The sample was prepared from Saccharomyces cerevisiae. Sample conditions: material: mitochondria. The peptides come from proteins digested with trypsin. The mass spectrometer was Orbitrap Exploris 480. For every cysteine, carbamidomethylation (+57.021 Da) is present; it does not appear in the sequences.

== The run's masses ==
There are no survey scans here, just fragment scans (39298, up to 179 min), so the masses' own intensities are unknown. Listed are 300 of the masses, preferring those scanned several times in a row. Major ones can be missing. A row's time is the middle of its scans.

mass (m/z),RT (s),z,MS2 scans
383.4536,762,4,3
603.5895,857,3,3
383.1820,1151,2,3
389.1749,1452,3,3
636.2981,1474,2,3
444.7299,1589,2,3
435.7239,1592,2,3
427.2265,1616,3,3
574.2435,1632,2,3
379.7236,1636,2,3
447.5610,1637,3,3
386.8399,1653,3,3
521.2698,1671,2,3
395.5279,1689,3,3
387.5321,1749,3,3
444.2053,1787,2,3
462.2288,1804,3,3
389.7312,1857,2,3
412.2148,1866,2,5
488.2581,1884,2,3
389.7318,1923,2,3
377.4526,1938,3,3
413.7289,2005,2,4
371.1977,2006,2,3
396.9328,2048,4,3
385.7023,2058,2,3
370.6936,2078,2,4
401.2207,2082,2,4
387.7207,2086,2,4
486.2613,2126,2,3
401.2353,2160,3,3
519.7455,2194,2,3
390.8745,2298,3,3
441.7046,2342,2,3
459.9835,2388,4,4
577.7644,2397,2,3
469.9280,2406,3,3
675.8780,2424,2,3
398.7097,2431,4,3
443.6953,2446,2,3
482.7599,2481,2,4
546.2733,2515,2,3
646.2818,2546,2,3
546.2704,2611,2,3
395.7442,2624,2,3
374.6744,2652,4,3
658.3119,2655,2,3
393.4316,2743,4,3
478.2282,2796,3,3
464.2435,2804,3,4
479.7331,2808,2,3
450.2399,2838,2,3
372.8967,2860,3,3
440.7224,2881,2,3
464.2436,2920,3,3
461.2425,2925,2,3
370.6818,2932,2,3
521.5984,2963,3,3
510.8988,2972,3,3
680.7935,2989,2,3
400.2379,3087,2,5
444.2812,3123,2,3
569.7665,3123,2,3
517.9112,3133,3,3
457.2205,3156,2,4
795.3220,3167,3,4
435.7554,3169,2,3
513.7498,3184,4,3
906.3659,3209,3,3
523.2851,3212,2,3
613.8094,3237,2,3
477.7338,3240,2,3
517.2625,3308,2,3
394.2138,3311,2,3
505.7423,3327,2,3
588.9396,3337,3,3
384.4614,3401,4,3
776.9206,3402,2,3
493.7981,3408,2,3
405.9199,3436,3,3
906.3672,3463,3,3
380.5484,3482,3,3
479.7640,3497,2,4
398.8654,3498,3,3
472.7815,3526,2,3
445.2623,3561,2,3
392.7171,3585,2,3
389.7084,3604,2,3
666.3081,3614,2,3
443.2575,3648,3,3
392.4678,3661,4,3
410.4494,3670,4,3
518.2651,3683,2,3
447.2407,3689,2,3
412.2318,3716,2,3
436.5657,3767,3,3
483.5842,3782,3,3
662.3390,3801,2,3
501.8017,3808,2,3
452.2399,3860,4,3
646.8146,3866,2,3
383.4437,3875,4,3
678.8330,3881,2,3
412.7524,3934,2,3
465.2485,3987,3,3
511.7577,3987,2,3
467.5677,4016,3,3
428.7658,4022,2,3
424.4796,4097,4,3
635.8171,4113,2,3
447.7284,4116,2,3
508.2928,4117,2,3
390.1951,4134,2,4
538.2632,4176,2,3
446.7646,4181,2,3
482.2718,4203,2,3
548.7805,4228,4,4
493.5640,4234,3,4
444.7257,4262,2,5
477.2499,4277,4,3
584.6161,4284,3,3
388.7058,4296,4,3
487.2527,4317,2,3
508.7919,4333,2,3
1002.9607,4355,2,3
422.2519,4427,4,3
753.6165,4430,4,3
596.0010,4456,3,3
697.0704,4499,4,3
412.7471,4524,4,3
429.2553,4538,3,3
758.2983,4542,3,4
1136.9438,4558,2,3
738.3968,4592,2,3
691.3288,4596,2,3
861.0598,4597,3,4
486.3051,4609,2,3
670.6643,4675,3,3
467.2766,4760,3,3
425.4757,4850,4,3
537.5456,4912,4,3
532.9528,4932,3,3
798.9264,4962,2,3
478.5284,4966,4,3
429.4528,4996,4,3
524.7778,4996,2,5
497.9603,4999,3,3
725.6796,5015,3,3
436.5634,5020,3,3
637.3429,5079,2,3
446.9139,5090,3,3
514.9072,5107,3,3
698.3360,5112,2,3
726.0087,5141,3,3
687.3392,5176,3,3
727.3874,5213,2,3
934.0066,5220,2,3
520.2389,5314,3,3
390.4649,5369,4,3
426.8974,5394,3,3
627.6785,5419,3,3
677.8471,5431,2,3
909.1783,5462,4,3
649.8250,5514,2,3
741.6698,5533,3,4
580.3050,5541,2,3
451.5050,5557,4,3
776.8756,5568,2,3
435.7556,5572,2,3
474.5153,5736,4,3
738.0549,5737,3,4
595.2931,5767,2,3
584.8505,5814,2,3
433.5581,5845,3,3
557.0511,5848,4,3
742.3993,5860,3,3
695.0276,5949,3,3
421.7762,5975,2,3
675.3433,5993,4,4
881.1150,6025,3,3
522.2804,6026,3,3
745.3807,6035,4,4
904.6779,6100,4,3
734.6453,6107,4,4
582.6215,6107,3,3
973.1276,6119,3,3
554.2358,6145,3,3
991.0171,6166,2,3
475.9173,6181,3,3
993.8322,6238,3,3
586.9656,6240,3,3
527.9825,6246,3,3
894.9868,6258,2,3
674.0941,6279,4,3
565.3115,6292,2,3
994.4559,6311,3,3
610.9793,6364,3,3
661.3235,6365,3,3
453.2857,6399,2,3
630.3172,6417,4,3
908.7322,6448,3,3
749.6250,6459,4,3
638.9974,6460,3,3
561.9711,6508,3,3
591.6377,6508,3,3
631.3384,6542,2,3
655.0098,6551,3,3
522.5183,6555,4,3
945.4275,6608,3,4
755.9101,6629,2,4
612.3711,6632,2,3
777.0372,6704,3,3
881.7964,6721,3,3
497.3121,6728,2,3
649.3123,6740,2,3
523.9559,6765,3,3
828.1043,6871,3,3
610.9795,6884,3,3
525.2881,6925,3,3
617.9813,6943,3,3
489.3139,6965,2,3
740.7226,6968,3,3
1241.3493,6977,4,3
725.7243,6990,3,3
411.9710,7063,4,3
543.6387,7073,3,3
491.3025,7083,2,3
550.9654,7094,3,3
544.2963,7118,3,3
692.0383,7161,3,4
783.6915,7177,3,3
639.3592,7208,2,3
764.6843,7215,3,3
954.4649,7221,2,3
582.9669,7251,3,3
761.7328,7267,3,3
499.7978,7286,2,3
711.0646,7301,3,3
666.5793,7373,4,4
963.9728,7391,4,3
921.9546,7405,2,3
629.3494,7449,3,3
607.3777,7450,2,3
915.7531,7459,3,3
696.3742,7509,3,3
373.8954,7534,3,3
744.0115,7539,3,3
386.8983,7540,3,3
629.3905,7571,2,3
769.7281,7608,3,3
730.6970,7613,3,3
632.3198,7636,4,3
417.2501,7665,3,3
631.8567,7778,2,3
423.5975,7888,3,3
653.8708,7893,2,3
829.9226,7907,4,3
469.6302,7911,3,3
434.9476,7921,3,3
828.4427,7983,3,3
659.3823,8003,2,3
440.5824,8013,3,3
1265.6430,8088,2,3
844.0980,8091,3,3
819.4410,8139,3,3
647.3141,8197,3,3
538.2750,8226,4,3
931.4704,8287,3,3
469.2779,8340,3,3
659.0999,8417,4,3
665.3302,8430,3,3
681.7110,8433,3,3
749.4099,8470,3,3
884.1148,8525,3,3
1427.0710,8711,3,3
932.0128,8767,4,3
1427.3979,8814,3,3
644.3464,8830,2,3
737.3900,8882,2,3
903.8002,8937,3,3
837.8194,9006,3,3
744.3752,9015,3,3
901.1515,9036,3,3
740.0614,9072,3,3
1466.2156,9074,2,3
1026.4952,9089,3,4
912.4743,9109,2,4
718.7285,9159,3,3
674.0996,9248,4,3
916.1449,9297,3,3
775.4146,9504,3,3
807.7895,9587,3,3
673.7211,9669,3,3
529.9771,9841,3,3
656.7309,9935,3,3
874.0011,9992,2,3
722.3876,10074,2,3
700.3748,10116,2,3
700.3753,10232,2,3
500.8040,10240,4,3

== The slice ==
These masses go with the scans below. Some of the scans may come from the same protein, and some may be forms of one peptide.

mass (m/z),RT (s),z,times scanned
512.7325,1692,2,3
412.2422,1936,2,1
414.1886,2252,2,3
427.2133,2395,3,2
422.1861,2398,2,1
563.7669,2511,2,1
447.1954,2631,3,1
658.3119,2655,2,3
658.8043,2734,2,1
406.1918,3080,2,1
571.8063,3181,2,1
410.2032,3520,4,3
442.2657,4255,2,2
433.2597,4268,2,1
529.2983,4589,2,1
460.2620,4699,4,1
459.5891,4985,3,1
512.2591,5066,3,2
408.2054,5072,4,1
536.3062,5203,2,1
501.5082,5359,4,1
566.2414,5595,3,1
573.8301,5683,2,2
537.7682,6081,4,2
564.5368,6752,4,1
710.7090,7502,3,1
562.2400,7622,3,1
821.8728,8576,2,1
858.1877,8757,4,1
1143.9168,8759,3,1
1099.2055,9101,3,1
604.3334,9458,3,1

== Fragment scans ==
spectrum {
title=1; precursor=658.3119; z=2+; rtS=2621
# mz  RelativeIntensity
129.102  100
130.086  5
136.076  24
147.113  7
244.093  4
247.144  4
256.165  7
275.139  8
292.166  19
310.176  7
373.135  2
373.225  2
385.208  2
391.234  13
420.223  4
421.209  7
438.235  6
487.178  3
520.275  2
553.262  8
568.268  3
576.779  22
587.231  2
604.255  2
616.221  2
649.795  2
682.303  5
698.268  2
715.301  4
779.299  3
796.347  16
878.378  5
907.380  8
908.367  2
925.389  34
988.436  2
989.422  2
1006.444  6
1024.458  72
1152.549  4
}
Candidate sequences:
#1 YKVENEDQYK, 99%
Protein: Cytochrome c oxidase subunit 6, mitochondrial (COX6, P00427)
Peak identities: y1 at 147.113, y2 at 310.176, y3 at 438.235, y4 at 553.262, y5 at 682.303, y6 at 796.347, y7 at 925.389, y8 at 1024.458, y9 at 1152.549, y9^2 at 576.779, b2 at 292.166, b3 at 391.234, b4 at 520.275, b8 at 1006.444, y1-H2O at 129.102, y1-NH3 at 130.086, y3-H2O at 420.223, y3-NH3 at 421.209, y7-H2O at 907.380, y7-NH3 at 908.367, y9-NH3^2 at 568.268, b2-NH3 at 275.139, b3-H2O at 373.225, b8-H2O at 988.436, b8-NH3 at 989.422, precursor-NH3^2 at 649.795, internal EN at 244.093, internal ENE at 373.135, internal NEDQ at 487.178, imm Y at 136.076

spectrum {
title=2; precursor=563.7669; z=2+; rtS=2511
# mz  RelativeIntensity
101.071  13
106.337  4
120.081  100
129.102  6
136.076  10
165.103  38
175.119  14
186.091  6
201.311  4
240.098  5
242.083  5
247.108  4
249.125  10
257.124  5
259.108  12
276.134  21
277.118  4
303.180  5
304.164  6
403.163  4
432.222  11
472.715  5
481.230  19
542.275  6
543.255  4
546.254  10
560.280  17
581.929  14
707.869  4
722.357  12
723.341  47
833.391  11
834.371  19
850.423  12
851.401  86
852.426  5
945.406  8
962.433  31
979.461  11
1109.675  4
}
Candidate sequences:
#1 FQQYQQQ[+0.9840]R, 50%
#2 FQQYQQ[+0.9840]QR, 45%
The peaks do not settle the modification site.
Protein: Rhomboid protein 1, mitochondrial (PCP1, P53259)
Peak identities, taking the likeliest candidate: y1 at 175.119, y2 at 304.164, y3 at 432.222, y4 at 560.280, y5 at 723.341, y6 at 851.401, y7 at 979.461, b2 at 276.134, y4-NH3 at 543.255, y6-NH3 at 834.371, y7-NH3 at 962.433, b2-NH3 at 259.108, internal QQ at 257.124, imm Q at 101.071, imm F at 120.081, imm Y at 136.076

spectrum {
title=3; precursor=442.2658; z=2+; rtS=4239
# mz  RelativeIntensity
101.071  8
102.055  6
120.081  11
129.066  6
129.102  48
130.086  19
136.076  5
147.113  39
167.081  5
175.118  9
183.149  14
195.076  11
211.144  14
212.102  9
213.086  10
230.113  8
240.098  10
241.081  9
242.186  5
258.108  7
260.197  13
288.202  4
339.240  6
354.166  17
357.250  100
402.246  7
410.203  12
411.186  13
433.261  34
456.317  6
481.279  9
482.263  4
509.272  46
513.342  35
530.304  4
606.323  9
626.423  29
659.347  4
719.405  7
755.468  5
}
Candidate sequences:
#1 QELGVPLK, 99%
Protein: Cytochrome c oxidase subunit 6, mitochondrial (COX6, P00427)
Peak identities: y1 at 147.113, y2 at 260.197, y3 at 357.250, y4 at 456.317, y5 at 513.342, y6 at 626.423, y7 at 755.468, b2 at 258.108, y1-H2O at 129.102, y1-NH3 at 130.086, y2-H2O at 242.186, y3-H2O at 339.240, b2-H2O at 240.098, b2-NH3 at 241.081, b3-NH3 at 354.166, b4-H2O at 410.203, b4-NH3 at 411.186, b5-H2O at 509.272, b6-H2O at 606.323, b7-H2O at 719.405, a1 at 101.071, a2 at 230.113, precursor-H2O^2 at 433.261, internal PL-CO at 183.149, internal PL at 211.144, imm E at 102.055

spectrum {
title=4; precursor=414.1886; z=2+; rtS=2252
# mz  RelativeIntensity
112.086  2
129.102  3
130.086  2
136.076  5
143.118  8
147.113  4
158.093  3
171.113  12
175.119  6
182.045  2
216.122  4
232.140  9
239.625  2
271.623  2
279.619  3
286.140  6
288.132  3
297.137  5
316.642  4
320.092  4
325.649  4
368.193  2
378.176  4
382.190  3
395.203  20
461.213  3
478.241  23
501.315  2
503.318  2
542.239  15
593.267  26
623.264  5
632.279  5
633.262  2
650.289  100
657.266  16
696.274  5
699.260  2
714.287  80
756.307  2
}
Candidate sequences:
#1 LGDM[+15.9949]YGR, 99%
Protein: High-affinity hexose transporter HXT6 (HXT6, P39003) (or a close relative)
Peak identities: y1 at 175.119, y2 at 232.140, y3 at 395.203, y4 at 542.239, y4^2 at 271.623, y5 at 657.266, y6 at 714.287, b2 at 171.113, b3 at 286.140, y1-NH3 at 158.093, y3-NH3 at 378.176, y4-CH4SO at 478.241, y4-CH4SO^2 at 239.625, y5-CH4SO at 593.267, y6-CH4SO at 650.289, y6-H2O at 696.274, a2 at 143.118, precursor-CH4SO^2 at 382.190, internal GDM[+15.9949] at 320.092, imm R-NH3 at 112.086, imm Y at 136.076

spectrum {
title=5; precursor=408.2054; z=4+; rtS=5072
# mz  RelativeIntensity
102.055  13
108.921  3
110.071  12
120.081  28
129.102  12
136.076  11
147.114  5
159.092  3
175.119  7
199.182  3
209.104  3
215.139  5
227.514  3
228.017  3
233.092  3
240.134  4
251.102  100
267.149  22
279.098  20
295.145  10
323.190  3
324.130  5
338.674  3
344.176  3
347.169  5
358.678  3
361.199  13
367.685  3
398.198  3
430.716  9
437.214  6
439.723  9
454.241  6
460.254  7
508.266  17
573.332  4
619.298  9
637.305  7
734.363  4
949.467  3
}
Candidate sequences:
#1 HGELKETTPEFWR, 99%
Protein: Sideroflexin FSF1 (FSF1, Q12029)
Peak identities: y1 at 175.119, y2 at 361.199, y3 at 508.266, y4 at 637.305, y5 at 734.363, y5^2 at 367.685, b3 at 324.130, b4 at 437.214, y2-NH3 at 344.176, y4-H2O at 619.298, y5-H2O^2 at 358.678, b6-H2O^2 at 338.674, b8-H2O^2 at 439.723, imm E at 102.055, imm H at 110.071, imm F at 120.081, imm W at 159.092

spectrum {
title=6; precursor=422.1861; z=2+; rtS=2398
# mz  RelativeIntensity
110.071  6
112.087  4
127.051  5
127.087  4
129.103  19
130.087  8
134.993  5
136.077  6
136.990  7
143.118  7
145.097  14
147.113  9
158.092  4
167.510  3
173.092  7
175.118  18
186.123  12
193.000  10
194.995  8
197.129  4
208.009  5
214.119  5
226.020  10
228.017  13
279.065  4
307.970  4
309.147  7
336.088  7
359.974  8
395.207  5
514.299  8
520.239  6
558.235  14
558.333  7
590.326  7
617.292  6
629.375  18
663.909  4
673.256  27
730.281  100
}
Compared with scan 4, the neutral mass is about 16.00 Da heavier. The peaks in common include that scan's y1 and y3. Moved by the same mass: scan 4's y4 to 558.235, y5 to 673.256, y6 to 730.281.
Candidate sequences:
#1 LGDM[+31.9898]YGR, 90%
Protein: High-affinity hexose transporter HXT6 (HXT6, P39003) (or a close relative)
Peak identities: y1 at 175.118, y3 at 395.207, y4 at 558.235, y5 at 673.256, y6 at 730.281, y1-NH3 at 158.092, a2 at 143.118, internal DM[+31.9898] at 279.065, internal GDM[+31.9898] at 336.088, imm R-NH3 at 112.087, imm Y at 136.077

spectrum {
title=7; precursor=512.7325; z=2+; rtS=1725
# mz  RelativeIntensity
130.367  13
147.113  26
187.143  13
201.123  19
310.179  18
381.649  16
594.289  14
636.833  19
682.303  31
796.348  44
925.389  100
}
Against scan 1, this peptide measures about 291.16 Da lighter. The peaks in common include that scan's y1, y2, y5, y6 and y7.
Candidate sequences:
#1 VENEDQYK, 99%
Protein: Cytochrome c oxidase subunit 6, mitochondrial (COX6, P00427)
Peak identities: y1 at 147.113, y2 at 310.179, y5 at 682.303, y6 at 796.348, y7 at 925.389, a2 at 201.123

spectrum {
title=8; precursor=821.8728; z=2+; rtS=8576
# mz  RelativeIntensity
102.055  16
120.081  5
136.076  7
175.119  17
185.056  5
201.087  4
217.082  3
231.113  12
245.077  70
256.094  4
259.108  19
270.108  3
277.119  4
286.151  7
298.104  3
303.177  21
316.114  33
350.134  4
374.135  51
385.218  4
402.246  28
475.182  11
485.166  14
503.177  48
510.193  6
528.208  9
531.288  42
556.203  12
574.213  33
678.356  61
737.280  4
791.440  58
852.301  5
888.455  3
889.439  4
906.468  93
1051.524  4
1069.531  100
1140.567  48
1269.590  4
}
Candidate sequences:
#1 EFD[-18.0106]EAYDLFEVQR, 80%
Protein: Cytochrome c oxidase subunit 6, mitochondrial (COX6, P00427), if the peptide is right
Peak identities: y1 at 175.119, y2 at 303.177, y3 at 402.246, y4 at 531.288, y5 at 678.356, y6 at 791.440, y7 at 906.468, y8 at 1069.531, y9 at 1140.567, b2 at 277.119, b3 at 374.135, b4 at 503.177, b5 at 574.213, b6 at 737.280, b7 at 852.301, y2-NH3 at 286.151, y3-NH3 at 385.218, y7-H2O at 888.455, y7-NH3 at 889.439, y8-H2O at 1051.524, b2-H2O at 259.108, b4-H2O at 485.166, b5-H2O at 556.203, a1 at 102.055, a4 at 475.182, internal EA at 201.087, internal D[-18.0106]EA at 298.104, internal AYD at 350.134, imm F at 120.081, imm Y at 136.076

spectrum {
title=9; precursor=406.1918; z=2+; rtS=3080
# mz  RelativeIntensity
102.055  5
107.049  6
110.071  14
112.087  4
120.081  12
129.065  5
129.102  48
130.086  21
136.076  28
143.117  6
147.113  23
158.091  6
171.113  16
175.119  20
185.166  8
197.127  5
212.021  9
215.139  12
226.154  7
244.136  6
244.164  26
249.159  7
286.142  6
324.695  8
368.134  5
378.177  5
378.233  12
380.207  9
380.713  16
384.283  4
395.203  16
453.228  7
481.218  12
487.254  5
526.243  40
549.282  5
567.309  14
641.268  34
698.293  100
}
Against scan 4, the neutral mass is about 15.99 Da lighter. Shared peaks include that scan's b2, b3, y1 and y3. Shifted by that mass: that scan's y4 to 526.243, y5 to 641.268, y6 to 698.293.
Candidate sequences:
#1 LGDMYGR, 99%
Protein: High-affinity hexose transporter HXT6 (HXT6, P39003) (or a close relative)
Peak identities: y1 at 175.119, y3 at 395.203, y4 at 526.243, y5 at 641.268, y6 at 698.293, b2 at 171.113, b3 at 286.142, y1-NH3 at 158.091, y3-NH3 at 378.177, a2 at 143.117, imm R-NH3 at 112.087, imm Y at 136.076

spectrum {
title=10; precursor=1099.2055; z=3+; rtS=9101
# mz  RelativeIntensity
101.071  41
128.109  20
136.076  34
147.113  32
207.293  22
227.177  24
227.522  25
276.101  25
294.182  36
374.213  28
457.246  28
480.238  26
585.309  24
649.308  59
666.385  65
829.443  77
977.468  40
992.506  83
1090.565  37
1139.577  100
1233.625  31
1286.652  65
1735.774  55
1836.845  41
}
Candidate sequences:
#1 LIM[+15.9949]GAM[+15.9949]IQSLQQLTGDNYFFYYGTTIFK, 99%
Protein: High-affinity hexose transporter HXT6 (HXT6, P39003) (or a close relative)
Peak identities: y1 at 147.113, y2 at 294.182, y6 at 666.385, y7 at 829.443, y8 at 992.506, y9 at 1139.577, y10 at 1286.652, y14 at 1735.774, y15 at 1836.845, b2 at 227.177, b3 at 374.213, b6 at 649.308, b9 at 977.468, b10 at 1090.565, b6-CH4SO at 585.309, internal M[+15.9949]GA at 276.101, imm Q at 101.071, imm Y at 136.076

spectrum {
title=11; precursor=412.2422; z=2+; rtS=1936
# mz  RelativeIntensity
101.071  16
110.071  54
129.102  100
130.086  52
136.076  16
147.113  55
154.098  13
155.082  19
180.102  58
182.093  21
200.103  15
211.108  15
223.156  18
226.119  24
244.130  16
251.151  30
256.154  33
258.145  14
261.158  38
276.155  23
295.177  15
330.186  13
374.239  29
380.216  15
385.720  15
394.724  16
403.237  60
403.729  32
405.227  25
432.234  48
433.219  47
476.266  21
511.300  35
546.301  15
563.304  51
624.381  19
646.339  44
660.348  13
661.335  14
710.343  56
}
Candidate sequences:
#1 QAIHLNK, 98%
Protein: Sideroflexin FSF1 (FSF1, Q12029)
Peak identities: y1 at 147.113, y2 at 261.158, y3 at 374.239, y4 at 511.300, y4^2 at 256.154, y5 at 624.381, b2 at 200.103, y1-H2O at 129.102, y1-NH3 at 130.086, y2-NH3 at 244.130, b2-H2O at 182.093, b3-H2O at 295.177, b4-H2O at 432.234, b4-NH3 at 433.219, b5-NH3 at 546.301, b6-NH3 at 660.348, b6-H2O^2 at 330.186, a1 at 101.071, precursor-H2O^2 at 403.237, precursor-NH3^2 at 403.729, internal IH-CO at 223.156, internal IH at 251.151, imm H at 110.071

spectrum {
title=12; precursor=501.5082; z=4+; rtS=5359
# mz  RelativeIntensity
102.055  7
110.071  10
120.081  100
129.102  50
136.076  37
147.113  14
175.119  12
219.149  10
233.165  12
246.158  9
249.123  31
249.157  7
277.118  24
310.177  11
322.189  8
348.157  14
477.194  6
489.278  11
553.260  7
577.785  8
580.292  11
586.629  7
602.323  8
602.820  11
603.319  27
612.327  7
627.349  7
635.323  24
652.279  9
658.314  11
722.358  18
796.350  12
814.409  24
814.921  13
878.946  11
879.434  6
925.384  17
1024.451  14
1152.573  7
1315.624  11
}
Compared with scan 1, this peptide measures about 687.39 Da heavier. Shared peaks include that scan's y1, y2, y4, y6, y7, y8 and y9.
Candidate sequences:
#1 VFEALKYKVENEDQYK, 99%
Protein: Cytochrome c oxidase subunit 6, mitochondrial (COX6, P00427)
Peak identities: y1 at 147.113, y2 at 310.177, y4 at 553.260, y6 at 796.350, y7 at 925.384, y8 at 1024.451, y9 at 1152.573, y10 at 1315.624, y10^2 at 658.314, y11^2 at 722.358, y13^2 at 814.409, y14^2 at 878.946, y15^3 at 635.323, y1-H2O at 129.102, a2 at 219.149, internal FE-CO at 249.123, internal FE at 277.118, internal FEA at 348.157, imm E at 102.055, imm F at 120.081, imm Y at 136.076

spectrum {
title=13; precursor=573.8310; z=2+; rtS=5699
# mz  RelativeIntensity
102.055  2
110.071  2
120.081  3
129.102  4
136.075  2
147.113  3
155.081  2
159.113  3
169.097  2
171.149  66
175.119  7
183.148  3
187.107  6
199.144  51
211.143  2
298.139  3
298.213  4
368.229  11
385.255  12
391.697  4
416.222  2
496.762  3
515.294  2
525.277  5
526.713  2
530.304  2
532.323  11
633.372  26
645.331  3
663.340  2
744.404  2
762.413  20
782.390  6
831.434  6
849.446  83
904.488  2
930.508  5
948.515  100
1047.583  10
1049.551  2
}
Candidate sequences:
#1 VVVSETFPLR, 99%
Protein: High-affinity hexose transporter HXT6 (HXT6, P39003) (or a close relative)
Peak identities: y1 at 175.119, y3 at 385.255, y4 at 532.323, y5 at 633.372, y7 at 849.446, y8 at 948.515, y9 at 1047.583, b2 at 199.144, b3 at 298.213, y3-NH3 at 368.229, y4-NH3 at 515.294, y7-H2O at 831.434, y7-H2O^2 at 416.222, y8-H2O at 930.508, a2 at 171.149, internal VS-CO at 159.113, internal VS-H2O at 169.097, internal PL-CO at 183.148, internal VS at 187.107, internal PL at 211.143, imm E at 102.055, imm F at 120.081

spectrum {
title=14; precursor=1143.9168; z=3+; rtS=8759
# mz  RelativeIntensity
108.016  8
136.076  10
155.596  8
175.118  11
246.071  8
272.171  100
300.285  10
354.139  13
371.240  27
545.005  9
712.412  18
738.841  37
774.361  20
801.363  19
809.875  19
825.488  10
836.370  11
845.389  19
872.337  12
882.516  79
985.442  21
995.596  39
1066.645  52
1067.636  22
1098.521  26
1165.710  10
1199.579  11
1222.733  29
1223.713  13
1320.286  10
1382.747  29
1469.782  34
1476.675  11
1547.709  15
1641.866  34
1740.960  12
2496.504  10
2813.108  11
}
Candidate sequences:
#1 SHPM[+15.9949]STSQLLTNYAAAVTASCGVALGLNNLVPR, 99%
Protein: Sideroflexin FSF1 (FSF1, Q12029)
Peak identities: y1 at 175.118, y2 at 272.171, y3 at 371.240, y6 at 712.412, y7 at 825.488, y8 at 882.516, y9 at 995.596, y10 at 1066.645, y11 at 1165.710, y12 at 1222.733, y13 at 1382.747, y14 at 1469.782, y16 at 1641.866, y17 at 1740.960, b9 at 985.442, b10 at 1098.521, b11 at 1199.579, b13 at 1476.675, b13^2 at 738.841, b14 at 1547.709, b14^2 at 774.361, b15^2 at 809.875, b16^2 at 845.389, b15-NH3^2 at 801.363, imm Y at 136.076

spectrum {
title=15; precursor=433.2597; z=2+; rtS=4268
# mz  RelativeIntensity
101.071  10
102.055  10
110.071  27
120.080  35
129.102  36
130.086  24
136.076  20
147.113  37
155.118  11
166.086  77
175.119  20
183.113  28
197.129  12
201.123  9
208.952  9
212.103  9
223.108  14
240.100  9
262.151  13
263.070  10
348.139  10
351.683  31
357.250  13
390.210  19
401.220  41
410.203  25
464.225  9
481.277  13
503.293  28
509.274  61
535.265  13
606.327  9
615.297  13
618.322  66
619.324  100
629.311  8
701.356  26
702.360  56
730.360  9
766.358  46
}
Compared with scan 3, the neutral mass is about 18.01 Da lighter. The peaks in common include that scan's y1 and y3. Moved by the same mass: scan 3's b2 to 240.100.
Candidate sequences:
#1 QE[-18.0106]LGVPLK, 75%
Protein: Cytochrome c oxidase subunit 6, mitochondrial (COX6, P00427), if the peptide is right
Peak identities: y1 at 147.113, y3 at 357.250, b2 at 240.100, b4 at 410.203, b5 at 509.274, b6 at 606.327, y1-H2O at 129.102, y1-NH3 at 130.086, a1 at 101.071, a2 at 212.103, a5 at 481.277

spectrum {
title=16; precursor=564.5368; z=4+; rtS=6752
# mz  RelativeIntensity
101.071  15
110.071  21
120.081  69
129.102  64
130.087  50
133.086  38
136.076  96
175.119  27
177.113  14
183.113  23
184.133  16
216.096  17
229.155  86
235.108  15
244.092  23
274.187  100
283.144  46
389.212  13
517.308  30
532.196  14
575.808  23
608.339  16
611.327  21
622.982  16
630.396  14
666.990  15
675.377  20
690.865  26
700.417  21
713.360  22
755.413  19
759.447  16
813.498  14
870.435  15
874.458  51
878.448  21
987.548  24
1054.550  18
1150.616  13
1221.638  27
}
Candidate sequences:
#1 VE[+14.0157]NE[+14.0157]DQYKAYLDELKDVR, 80%
Protein: Cytochrome c oxidase subunit 6, mitochondrial (COX6, P00427), if the peptide is right
Peak identities: y1 at 175.119, y2 at 274.187, y3 at 389.212, y4 at 517.308, y5 at 630.396, y6 at 759.447, y7 at 874.458, y8 at 987.548, y9 at 1150.616, y9^2 at 575.808, y10 at 1221.638, y10^2 at 611.327, y11^2 at 675.377, y14^2 at 878.448, b15^3 at 622.982, internal DQ-CO at 216.096, internal AY at 235.108, internal DQ at 244.092, imm Q at 101.071, imm Y at 136.076

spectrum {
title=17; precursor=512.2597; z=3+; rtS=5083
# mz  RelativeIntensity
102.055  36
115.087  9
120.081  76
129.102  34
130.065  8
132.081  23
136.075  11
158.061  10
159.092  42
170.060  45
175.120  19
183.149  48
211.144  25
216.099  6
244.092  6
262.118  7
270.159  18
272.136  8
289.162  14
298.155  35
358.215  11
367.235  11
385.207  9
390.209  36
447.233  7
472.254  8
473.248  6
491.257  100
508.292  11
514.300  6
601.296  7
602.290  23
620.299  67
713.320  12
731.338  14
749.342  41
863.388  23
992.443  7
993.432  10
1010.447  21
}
Candidate sequences:
#1 WKPIFNEETTNR, 99%
Protein: Rhomboid protein 1, mitochondrial (PCP1, P53259)
Peak identities: y1 at 175.120, y2 at 289.162, y3 at 390.209, y4 at 491.257, y5 at 620.299, y6 at 749.342, y7 at 863.388, y8 at 1010.447, y2-NH3 at 272.136, y4-H2O at 473.248, y5-H2O at 602.290, y6-H2O at 731.338, y8-H2O at 992.443, y8-NH3 at 993.432, b2-NH3 at 298.155, b4-NH3 at 508.292, b6-NH3^2 at 385.207, internal PI-CO at 183.149, internal PI at 211.144, internal TN at 216.099, internal NE at 244.092, internal FN at 262.118, internal PIF at 358.215, internal PIFN at 472.254, internal PIFNE at 601.296, imm E at 102.055, imm F at 120.081, imm W at 159.092

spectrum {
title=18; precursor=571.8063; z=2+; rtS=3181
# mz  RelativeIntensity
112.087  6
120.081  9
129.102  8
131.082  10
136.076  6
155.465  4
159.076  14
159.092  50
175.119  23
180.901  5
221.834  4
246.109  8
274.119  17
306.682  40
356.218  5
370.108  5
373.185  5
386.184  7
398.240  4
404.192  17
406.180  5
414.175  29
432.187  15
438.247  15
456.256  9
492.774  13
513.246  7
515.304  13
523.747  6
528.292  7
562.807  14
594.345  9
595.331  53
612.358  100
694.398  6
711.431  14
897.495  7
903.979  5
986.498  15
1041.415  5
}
Candidate sequences:
#1 SASWVPPSRR, 99%
Protein: High-affinity hexose transporter HXT6 (HXT6, P39003) (or a close relative)
Peak identities: y1 at 175.119, y4 at 515.304, y5 at 612.358, y5^2 at 306.682, y6 at 711.431, y6^2 at 356.218, y7 at 897.495, y8^2 at 492.774, y9^2 at 528.292, b2 at 159.076, b3 at 246.109, b4 at 432.187, y5-H2O at 594.345, y5-NH3 at 595.331, y6-NH3 at 694.398, b4-H2O at 414.175, b5-H2O at 513.246, a2 at 131.082, a4 at 404.192, precursor-H2O^2 at 562.807, internal SW at 274.119, internal SWV at 373.185, internal PPSR at 438.247, imm R-NH3 at 112.087, imm W at 159.092

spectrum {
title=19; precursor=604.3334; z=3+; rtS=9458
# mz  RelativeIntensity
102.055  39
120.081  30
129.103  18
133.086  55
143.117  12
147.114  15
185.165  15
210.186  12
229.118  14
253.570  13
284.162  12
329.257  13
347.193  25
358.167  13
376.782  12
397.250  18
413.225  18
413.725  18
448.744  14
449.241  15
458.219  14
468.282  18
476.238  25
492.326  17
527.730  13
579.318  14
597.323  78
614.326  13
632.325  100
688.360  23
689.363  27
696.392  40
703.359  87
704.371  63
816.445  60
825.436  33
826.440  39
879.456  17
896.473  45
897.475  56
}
Candidate sequences:
#1 PSVLAEVEAVLAGVEAEK, 99%
Protein: High-affinity hexose transporter HXT6 (HXT6, P39003) (or a close relative)
Peak identities: y1 at 147.114, y3 at 347.193, y4 at 476.238, y6 at 632.325, y7 at 703.359, y8 at 816.445, b3 at 284.162, b4 at 397.250, b5 at 468.282, b6 at 597.323, b7 at 696.392, b8 at 825.436, b9 at 896.473, y1-H2O at 129.103, y4-H2O at 458.219, b6-H2O at 579.318, internal EV at 229.118, imm E at 102.055

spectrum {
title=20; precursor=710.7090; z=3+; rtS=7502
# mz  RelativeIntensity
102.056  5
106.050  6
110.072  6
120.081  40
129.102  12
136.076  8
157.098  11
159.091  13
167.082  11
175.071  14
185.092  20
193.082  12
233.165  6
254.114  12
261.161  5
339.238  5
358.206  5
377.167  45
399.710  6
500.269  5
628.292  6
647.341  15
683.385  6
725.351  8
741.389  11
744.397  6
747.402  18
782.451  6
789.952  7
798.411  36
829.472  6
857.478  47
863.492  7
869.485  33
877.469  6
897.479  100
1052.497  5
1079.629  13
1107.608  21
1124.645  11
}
Candidate sequences:
#1 DVRQELGVPLKEELFPSSS, 90%
Protein: Cytochrome c oxidase subunit 6, mitochondrial (COX6, P00427)
Peak identities: y1 at 106.050, y2 at 193.082, y4 at 377.167, b6 at 741.389, b7 at 798.411, b7^2 at 399.710, b8 at 897.479, b10 at 1107.608, b13^2 at 747.402, y2-H2O at 175.071, a8 at 869.485, internal GV-CO at 129.102, internal GV at 157.098, internal PS-H2O at 167.082, internal PS at 185.092, internal LF-CO at 233.165, internal LF at 261.161, internal PLK at 339.238, internal LKEE at 500.269, imm E at 102.056, imm F at 120.081

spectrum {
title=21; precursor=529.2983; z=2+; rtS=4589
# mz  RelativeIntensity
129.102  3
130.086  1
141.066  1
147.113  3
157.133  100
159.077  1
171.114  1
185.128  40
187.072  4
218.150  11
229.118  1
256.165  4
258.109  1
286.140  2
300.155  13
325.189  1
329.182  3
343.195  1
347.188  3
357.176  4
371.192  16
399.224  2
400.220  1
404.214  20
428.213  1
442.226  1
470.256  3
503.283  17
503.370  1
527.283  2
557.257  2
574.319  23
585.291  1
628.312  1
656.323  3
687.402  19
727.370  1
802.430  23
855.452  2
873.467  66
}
Candidate sequences:
#1 AIADLAVGEAK, 99%
Protein: External NADH-ubiquinone oxidoreductase 1, mitochondrial (NDE1, P40215)
Peak identities: y1 at 147.113, y2 at 218.150, y3 at 347.188, y4 at 404.214, y5 at 503.283, y6 at 574.319, y7 at 687.402, y8 at 802.430, y9 at 873.467, b2 at 185.128, b3 at 256.165, b4 at 371.192, y1-H2O at 129.102, y1-NH3 at 130.086, y3-H2O at 329.182, y9-H2O at 855.452, a2 at 157.133, a4 at 343.195, internal AD-CO at 159.077, internal AV at 171.114, internal AD at 187.072, internal DL at 229.118, internal GEA at 258.109, internal VGE at 286.140, internal IAD at 300.155, internal AVGE at 357.176, internal DLAV at 399.224

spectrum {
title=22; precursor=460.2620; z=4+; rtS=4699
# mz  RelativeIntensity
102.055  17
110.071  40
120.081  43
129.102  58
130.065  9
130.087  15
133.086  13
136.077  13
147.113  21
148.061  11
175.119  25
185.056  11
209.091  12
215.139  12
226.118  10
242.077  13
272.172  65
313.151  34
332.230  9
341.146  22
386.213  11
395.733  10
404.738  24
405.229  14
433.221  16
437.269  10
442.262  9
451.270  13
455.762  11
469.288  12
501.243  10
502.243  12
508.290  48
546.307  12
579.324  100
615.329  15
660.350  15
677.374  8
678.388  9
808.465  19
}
Candidate sequences:
#1 [-17.0265]-QAIHLNKLEPELHGKK, 99%
Protein: Sideroflexin FSF1 (FSF1, Q12029)
Peak identities: y1 at 147.113, y3 at 332.230, y4 at 469.288, y7 at 808.465, y7^2 at 404.738, b4 at 433.221, b5 at 546.307, b6 at 660.350, b8^2 at 451.270, y1-H2O at 129.102, y1-NH3 at 130.087, y7-H2O^2 at 395.733, b7-NH3^2 at 386.213, b8-H2O^2 at 442.262, a4 at 405.229, precursor-H2O^4 at 455.762, imm E at 102.055, imm H at 110.071

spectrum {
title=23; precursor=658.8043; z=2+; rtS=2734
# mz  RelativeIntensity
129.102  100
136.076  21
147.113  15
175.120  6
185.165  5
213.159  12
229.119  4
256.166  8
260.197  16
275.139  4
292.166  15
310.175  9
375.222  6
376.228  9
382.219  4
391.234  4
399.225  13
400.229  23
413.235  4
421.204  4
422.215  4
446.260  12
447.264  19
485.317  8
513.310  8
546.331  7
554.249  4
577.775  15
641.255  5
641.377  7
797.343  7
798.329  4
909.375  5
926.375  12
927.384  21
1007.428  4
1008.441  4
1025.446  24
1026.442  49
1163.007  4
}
Relative to scan 1, this peptide measures about 0.98 Da heavier. Recurring here: that scan's b2, b3, y1 and y2. Shifted by that mass: that scan's b8 to 1007.428, y4 to 554.249, y6 to 797.343, y7 to 926.375, y8 to 1025.446.
Candidate sequences:
#1 YKVENEDQ[+0.9840]YK, 90%
Protein: Cytochrome c oxidase subunit 6, mitochondrial (COX6, P00427)
Peak identities: y1 at 147.113, y2 at 310.175, y4 at 554.249, y6 at 797.343, y7 at 926.375, y8 at 1025.446, b2 at 292.166, b3 at 391.234, b8 at 1007.428, y1-H2O at 129.102, b2-NH3 at 275.139, imm Y at 136.076

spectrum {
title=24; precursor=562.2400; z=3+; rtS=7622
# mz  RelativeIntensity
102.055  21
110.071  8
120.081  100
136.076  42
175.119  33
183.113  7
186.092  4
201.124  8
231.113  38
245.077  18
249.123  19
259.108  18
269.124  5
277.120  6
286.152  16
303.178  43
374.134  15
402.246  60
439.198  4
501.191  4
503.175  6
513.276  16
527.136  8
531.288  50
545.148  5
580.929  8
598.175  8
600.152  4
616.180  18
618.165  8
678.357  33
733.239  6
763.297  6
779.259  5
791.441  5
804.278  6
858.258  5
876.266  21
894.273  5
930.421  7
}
Candidate sequences:
#1 EFDEAYDLFEVQR plus an aluminium ion in place of three protons (+23.958 Da), site not determined, 90%
Protein: Cytochrome c oxidase subunit 6, mitochondrial (COX6, P00427)
Peak identities: y1 at 175.119, y2 at 303.178, y3 at 402.246, y4 at 531.288, y5 at 678.357, y6 at 791.441, b2 at 277.120, b4 at 545.148, b5 at 616.180, b7 at 894.273, y2-NH3 at 286.152, y4-H2O at 513.276, b2-H2O at 259.108, b4-H2O at 527.136, b5-H2O at 598.175, b7-H2O at 876.266, a1 at 102.055, a2 at 249.123, imm F at 120.081, imm Y at 136.076

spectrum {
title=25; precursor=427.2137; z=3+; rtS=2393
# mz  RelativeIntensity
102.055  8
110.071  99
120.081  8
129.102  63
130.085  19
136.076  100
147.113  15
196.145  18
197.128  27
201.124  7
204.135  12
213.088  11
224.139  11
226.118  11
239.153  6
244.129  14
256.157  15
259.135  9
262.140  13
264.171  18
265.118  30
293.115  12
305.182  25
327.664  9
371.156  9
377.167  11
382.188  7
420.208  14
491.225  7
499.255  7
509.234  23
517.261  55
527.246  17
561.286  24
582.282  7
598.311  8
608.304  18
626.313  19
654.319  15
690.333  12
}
Candidate sequences:
#1 QLD[-18.0106]STVHPDTGK, 35%
#2 QLDST[-18.0106]VHPDTGK, 25%
#3 QLDS[-18.0106]TVHPDTGK, 25%
The peaks do not settle the modification site.
Protein: Sideroflexin FSF1 (FSF1, Q12029)
Peak identities, taking the likeliest candidate: y1 at 147.113, y2 at 204.135, y3 at 305.182, y4 at 420.208, y5 at 517.261, y5^2 at 259.135, y6 at 654.319, y6^2 at 327.664, b5 at 527.246, b6 at 626.313, b7^2 at 382.188, y1-H2O at 129.102, y1-NH3 at 130.085, y5-H2O at 499.255, b2-H2O at 224.139, b5-H2O at 509.234, b6-H2O at 608.304, internal TV at 201.124, internal PD at 213.088, internal PDTG at 371.156, imm H at 110.071

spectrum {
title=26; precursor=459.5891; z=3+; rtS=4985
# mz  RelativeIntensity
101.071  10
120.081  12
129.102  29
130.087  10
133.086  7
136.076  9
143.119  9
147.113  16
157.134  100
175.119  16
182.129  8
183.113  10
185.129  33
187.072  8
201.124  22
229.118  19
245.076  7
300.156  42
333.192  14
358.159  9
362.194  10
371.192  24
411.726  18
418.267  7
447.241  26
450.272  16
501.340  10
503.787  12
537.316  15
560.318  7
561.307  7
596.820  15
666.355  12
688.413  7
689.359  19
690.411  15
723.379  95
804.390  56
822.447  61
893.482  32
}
Relative to scan 21, the neutral mass is about 319.16 Da heavier. Shared peaks include scan 21's b2 and b4. Moved by the same mass: scan 21's y2 to 537.316 (y4 here), y3 to 666.355 (y5 here), y4 to 723.379 (y6 here), y5 to 822.447 (y7 here), y6 to 893.482 (y8 here).
Candidate sequences:
#1 AIADLAVGEAKYR, 99%
Protein: External NADH-ubiquinone oxidoreductase 1, mitochondrial (NDE1, P40215)
Peak identities: y1 at 175.119, y4 at 537.316, y5 at 666.355, y6 at 723.379, y6^2 at 362.194, y7 at 822.447, y7^2 at 411.726, y8 at 893.482, y8^2 at 447.241, y9^2 at 503.787, y10^2 at 561.307, y11^2 at 596.820, b2 at 185.129, b4 at 371.192, a2 at 157.134, internal AD at 187.072, internal DL-CO at 201.124, internal DL at 229.118, internal IAD at 300.156, imm Y at 136.076

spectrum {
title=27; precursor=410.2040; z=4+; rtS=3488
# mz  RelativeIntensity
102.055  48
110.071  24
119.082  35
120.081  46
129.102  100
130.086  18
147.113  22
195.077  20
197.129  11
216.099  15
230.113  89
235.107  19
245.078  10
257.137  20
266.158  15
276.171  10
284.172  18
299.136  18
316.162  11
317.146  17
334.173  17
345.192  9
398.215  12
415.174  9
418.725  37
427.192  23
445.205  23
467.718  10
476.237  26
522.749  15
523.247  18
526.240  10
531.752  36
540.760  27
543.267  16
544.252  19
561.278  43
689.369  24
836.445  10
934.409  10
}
Candidate sequences:
#1 TQSQIEDFKYNHK, 99%
Protein: External NADH-ubiquinone oxidoreductase 1, mitochondrial (NDE1, P40215)
Peak identities: y1 at 147.113, y2 at 284.172, y3 at 398.215, y4 at 561.278, y5 at 689.369, y5^2 at 345.192, y6 at 836.445, y6^2 at 418.725, y7^2 at 476.237, y8^2 at 540.760, b2 at 230.113, b3 at 317.146, b4 at 445.205, y1-H2O at 129.102, y1-NH3 at 130.086, y4-H2O at 543.267, y4-NH3 at 544.252, y8-H2O^2 at 531.752, b3-H2O at 299.136, b4-H2O at 427.192, internal QS at 216.099, internal ED at 245.078, internal FK at 276.171, internal YNH at 415.174, imm E at 102.055, imm H at 110.071, imm F at 120.081

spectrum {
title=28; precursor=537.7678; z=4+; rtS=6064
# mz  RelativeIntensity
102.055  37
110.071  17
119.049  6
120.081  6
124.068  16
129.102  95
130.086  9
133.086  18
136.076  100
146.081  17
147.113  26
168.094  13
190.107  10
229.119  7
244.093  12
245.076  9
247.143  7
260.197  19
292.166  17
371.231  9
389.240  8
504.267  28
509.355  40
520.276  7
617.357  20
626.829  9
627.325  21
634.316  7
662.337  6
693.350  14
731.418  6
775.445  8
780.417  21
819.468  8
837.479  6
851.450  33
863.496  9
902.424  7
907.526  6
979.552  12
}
Against scan 1, this peptide measures about 832.43 Da heavier. Recurring here: that scan's b2, b4 and y1.
Candidate sequences:
#1 YKVENEDQYKAYLDELK, 99%
Protein: Cytochrome c oxidase subunit 6, mitochondrial (COX6, P00427)
Peak identities: y1 at 147.113, y2 at 260.197, y3 at 389.240, y4 at 504.267, y5 at 617.357, y6 at 780.417, y7 at 851.450, y8 at 979.552, y11^2 at 693.350, y16^3 at 662.337, b2 at 292.166, b4 at 520.276, b5 at 634.316, y1-H2O at 129.102, y1-NH3 at 130.086, y3-H2O at 371.231, y10-H2O^2 at 626.829, y10-NH3^2 at 627.325, internal VE at 229.119, internal EN at 244.093, internal ED at 245.076, imm E at 102.055, imm Y at 136.076

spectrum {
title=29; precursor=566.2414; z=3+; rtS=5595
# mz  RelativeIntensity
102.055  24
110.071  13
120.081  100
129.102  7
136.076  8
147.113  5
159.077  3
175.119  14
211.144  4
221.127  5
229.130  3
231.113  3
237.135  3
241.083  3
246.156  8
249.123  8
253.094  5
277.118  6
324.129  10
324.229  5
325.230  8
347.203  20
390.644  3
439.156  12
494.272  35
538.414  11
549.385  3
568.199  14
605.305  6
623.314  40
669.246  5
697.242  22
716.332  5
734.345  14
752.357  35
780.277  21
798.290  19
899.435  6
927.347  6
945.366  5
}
Candidate sequences:
#1 DAHDEETFEEFTAR, 99%
Protein: Cytochrome c oxidase subunit 6, mitochondrial (COX6, P00427)
Peak identities: y1 at 175.119, y2 at 246.156, y3 at 347.203, y4 at 494.272, y5 at 623.314, y6 at 752.357, b3 at 324.129, b4 at 439.156, b5 at 568.199, b6 at 697.242, b7 at 798.290, b8 at 945.366, y2-NH3 at 229.130, y5-H2O at 605.305, y6-H2O at 734.345, b7-H2O at 780.277, b7-H2O^2 at 390.644, b8-H2O at 927.347, a2 at 159.077, a6 at 669.246, internal TF-CO at 221.127, internal TF-H2O at 231.113, internal TF at 249.123, internal HD at 253.094, internal FE at 277.118, imm E at 102.055, imm H at 110.071, imm F at 120.081

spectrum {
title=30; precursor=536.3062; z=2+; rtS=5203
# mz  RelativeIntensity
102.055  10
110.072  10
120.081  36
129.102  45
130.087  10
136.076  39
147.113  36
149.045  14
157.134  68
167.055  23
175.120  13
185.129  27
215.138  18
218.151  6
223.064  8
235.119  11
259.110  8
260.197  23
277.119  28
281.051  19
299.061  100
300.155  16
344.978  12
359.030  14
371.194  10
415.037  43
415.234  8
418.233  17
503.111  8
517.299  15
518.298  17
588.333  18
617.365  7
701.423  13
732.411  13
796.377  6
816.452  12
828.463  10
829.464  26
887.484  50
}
Relative to scan 21, the neutral mass is about 14.02 Da heavier. Shared peaks include scan 21's b2, b4, y1 and y2. Shifted by that mass: that scan's y4 to 418.233, y5 to 517.299, y6 to 588.333, y7 to 701.423, y8 to 816.452.
Candidate sequences:
#1 AIADLAVGE[+14.0157]AK, 90%
Protein: External NADH-ubiquinone oxidoreductase 1, mitochondrial (NDE1, P40215)
Peak identities: y1 at 147.113, y2 at 218.151, y4 at 418.233, y5 at 517.299, y6 at 588.333, y7 at 701.423, y8 at 816.452, y9 at 887.484, b2 at 185.129, b4 at 371.194, y1-H2O at 129.102, y1-NH3 at 130.087, a2 at 157.134, internal IAD at 300.155

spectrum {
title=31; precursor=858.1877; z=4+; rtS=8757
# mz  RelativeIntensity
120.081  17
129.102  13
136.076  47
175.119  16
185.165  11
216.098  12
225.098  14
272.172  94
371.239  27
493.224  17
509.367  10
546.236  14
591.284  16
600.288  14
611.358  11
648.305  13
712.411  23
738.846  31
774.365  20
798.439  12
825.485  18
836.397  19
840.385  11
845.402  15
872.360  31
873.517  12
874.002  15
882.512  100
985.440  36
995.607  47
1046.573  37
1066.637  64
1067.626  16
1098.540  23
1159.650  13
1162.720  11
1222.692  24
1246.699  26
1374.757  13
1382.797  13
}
The same neutral mass as scan 14, at another charge and at about the same time. The peaks in common include scan 14's y1, y2, y3, y6, y7, y8, y9 and y10.
Candidate sequences:
#1 SHPM[+15.9949]STSQLLTNYAAAVTASCGVALGLNNLVPR, 99%
Protein: Sideroflexin FSF1 (FSF1, Q12029)
Peak identities: y1 at 175.119, y2 at 272.172, y3 at 371.239, y6 at 712.411, y7 at 825.485, y8 at 882.512, y9 at 995.607, y10 at 1066.637, b2 at 225.098, b8 at 872.360, b9 at 985.440, b9^2 at 493.224, b10 at 1098.540, b11^2 at 600.288, b13^2 at 738.846, b14^2 at 774.365, b16^2 at 845.402, b11-H2O^2 at 591.284, b12-H2O^2 at 648.305, b16-H2O^2 at 836.397, internal SQ at 216.098, imm Y at 136.076

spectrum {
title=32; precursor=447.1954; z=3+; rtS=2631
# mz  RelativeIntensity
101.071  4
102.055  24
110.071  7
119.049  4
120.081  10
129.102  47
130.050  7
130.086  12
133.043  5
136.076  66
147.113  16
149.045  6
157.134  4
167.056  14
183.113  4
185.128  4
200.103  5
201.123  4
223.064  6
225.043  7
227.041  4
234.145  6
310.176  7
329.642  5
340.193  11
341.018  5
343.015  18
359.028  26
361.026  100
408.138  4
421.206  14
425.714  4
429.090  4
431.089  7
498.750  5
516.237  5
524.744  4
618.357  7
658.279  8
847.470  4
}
Candidate sequences:
#1 YKVENEDQYK plus an aluminium ion in place of three protons (+23.958 Da), site not determined, 40%
Protein: Cytochrome c oxidase subunit 6, mitochondrial (COX6, P00427), if the peptide is right
Peak identities: y1 at 147.113, y2 at 310.176, b5 at 658.279, b5^2 at 329.642, y1-H2O at 129.102, y1-NH3 at 130.086, y3-NH3 at 421.206, imm Q at 101.071, imm E at 102.055, imm Y at 136.076

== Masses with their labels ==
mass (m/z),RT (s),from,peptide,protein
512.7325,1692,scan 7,VENEDQYK,COX6
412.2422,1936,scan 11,QAIHLNK,FSF1
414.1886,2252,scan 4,LGDM[+15.9949]YGR,HXT6 (or a close relative)
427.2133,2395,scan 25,QLD[-18.0106]STVHPDTGK (site uncertain),FSF1
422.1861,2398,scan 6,LGDM[+31.9898]YGR,HXT6 (or a close relative)
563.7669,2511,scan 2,FQQYQQQ[+0.9840]R (site uncertain),PCP1
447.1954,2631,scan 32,"YKVENEDQYK, carrying an aluminium ion in place of three protons (+23.958 Da) at an undetermined site (only a guess)","COX6, if the peptide is right"
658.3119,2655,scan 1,YKVENEDQYK,COX6
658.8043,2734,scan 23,YKVENEDQ[+0.9840]YK,COX6
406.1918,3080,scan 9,LGDMYGR,HXT6 (or a close relative)
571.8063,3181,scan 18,SASWVPPSRR,HXT6 (or a close relative)
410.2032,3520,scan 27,TQSQIEDFKYNHK,NDE1
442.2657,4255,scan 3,QELGVPLK,COX6
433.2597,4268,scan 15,QE[-18.0106]LGVPLK (uncertain),"COX6, if the peptide is right"
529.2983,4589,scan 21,AIADLAVGEAK,NDE1
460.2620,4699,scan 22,[-17.0265]-QAIHLNKLEPELHGKK,FSF1
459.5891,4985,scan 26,AIADLAVGEAKYR,NDE1
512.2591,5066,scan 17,WKPIFNEETTNR,PCP1
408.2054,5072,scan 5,HGELKETTPEFWR,FSF1
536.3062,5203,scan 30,AIADLAVGE[+14.0157]AK,NDE1
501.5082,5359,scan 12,VFEALKYKVENEDQYK,COX6
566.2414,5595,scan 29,DAHDEETFEEFTAR,COX6
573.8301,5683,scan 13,VVVSETFPLR,HXT6 (or a close relative)
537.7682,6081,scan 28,YKVENEDQYKAYLDELK,COX6
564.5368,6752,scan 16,VE[+14.0157]NE[+14.0157]DQYKAYLDELKDVR (uncertain),"COX6, if the peptide is right"
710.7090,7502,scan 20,DVRQELGVPLKEELFPSSS,COX6
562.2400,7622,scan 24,EFDEAYDLFEVQR with an aluminium ion in place of three protons (+23.958 Da) (unlocalised),COX6
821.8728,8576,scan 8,EFD[-18.0106]EAYDLFEVQR (uncertain),"COX6, if the peptide is right"
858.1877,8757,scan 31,SHPM[+15.9949]STSQLLTNYAAAVTASCGVALGLNNLVPR,FSF1
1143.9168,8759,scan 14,SHPM[+15.9949]STSQLLTNYAAAVTASCGVALGLNNLVPR,FSF1
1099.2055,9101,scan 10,LIM[+15.9949]GAM[+15.9949]IQSLQQLTGDNYFFYYGTTIFK,HXT6 (or a close relative)
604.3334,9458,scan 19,PSVLAEVEAVLAGVEAEK,HXT6 (or a close relative)

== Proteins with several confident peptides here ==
- Scans 1, 3, 7, 12, 20, 23, 24, 28 and 29: 8 peptides of Cytochrome c oxidase subunit 6, mitochondrial (COX6, P00427). These scans cover residues 42-55, 59-71 and 107-148 of its 148 residues. Scans 8, 15, 16 and 32 may belong here too.
- Scans 2 and 17: 2 peptides of Rhomboid protein 1, mitochondrial (PCP1, P53259). These scans cover residues 76-87 and 94-101 of its 346 residues.
- Scans 4, 6, 9, 10, 13, 18 and 19: 5 peptides of High-affinity hexose transporter HXT6 (HXT6, P39003). These scans cover residues 136-142, 287-304, 325-352, 450-459 and 537-546 of its 570 residues. Each could also come from a close relative.
- Scans 5, 11, 14, 22, 25 and 31: 5 peptides of Sideroflexin FSF1 (FSF1, Q12029). These scans cover residues 56-68, 72-83, 137-169 and 296-311 of its 327 residues.
- Scans 21, 26, 27 and 30: 3 peptides of External NADH-ubiquinone oxidoreductase 1, mitochondrial (NDE1, P40215). These scans cover residues 482-494 and 505-517 of its 560 residues.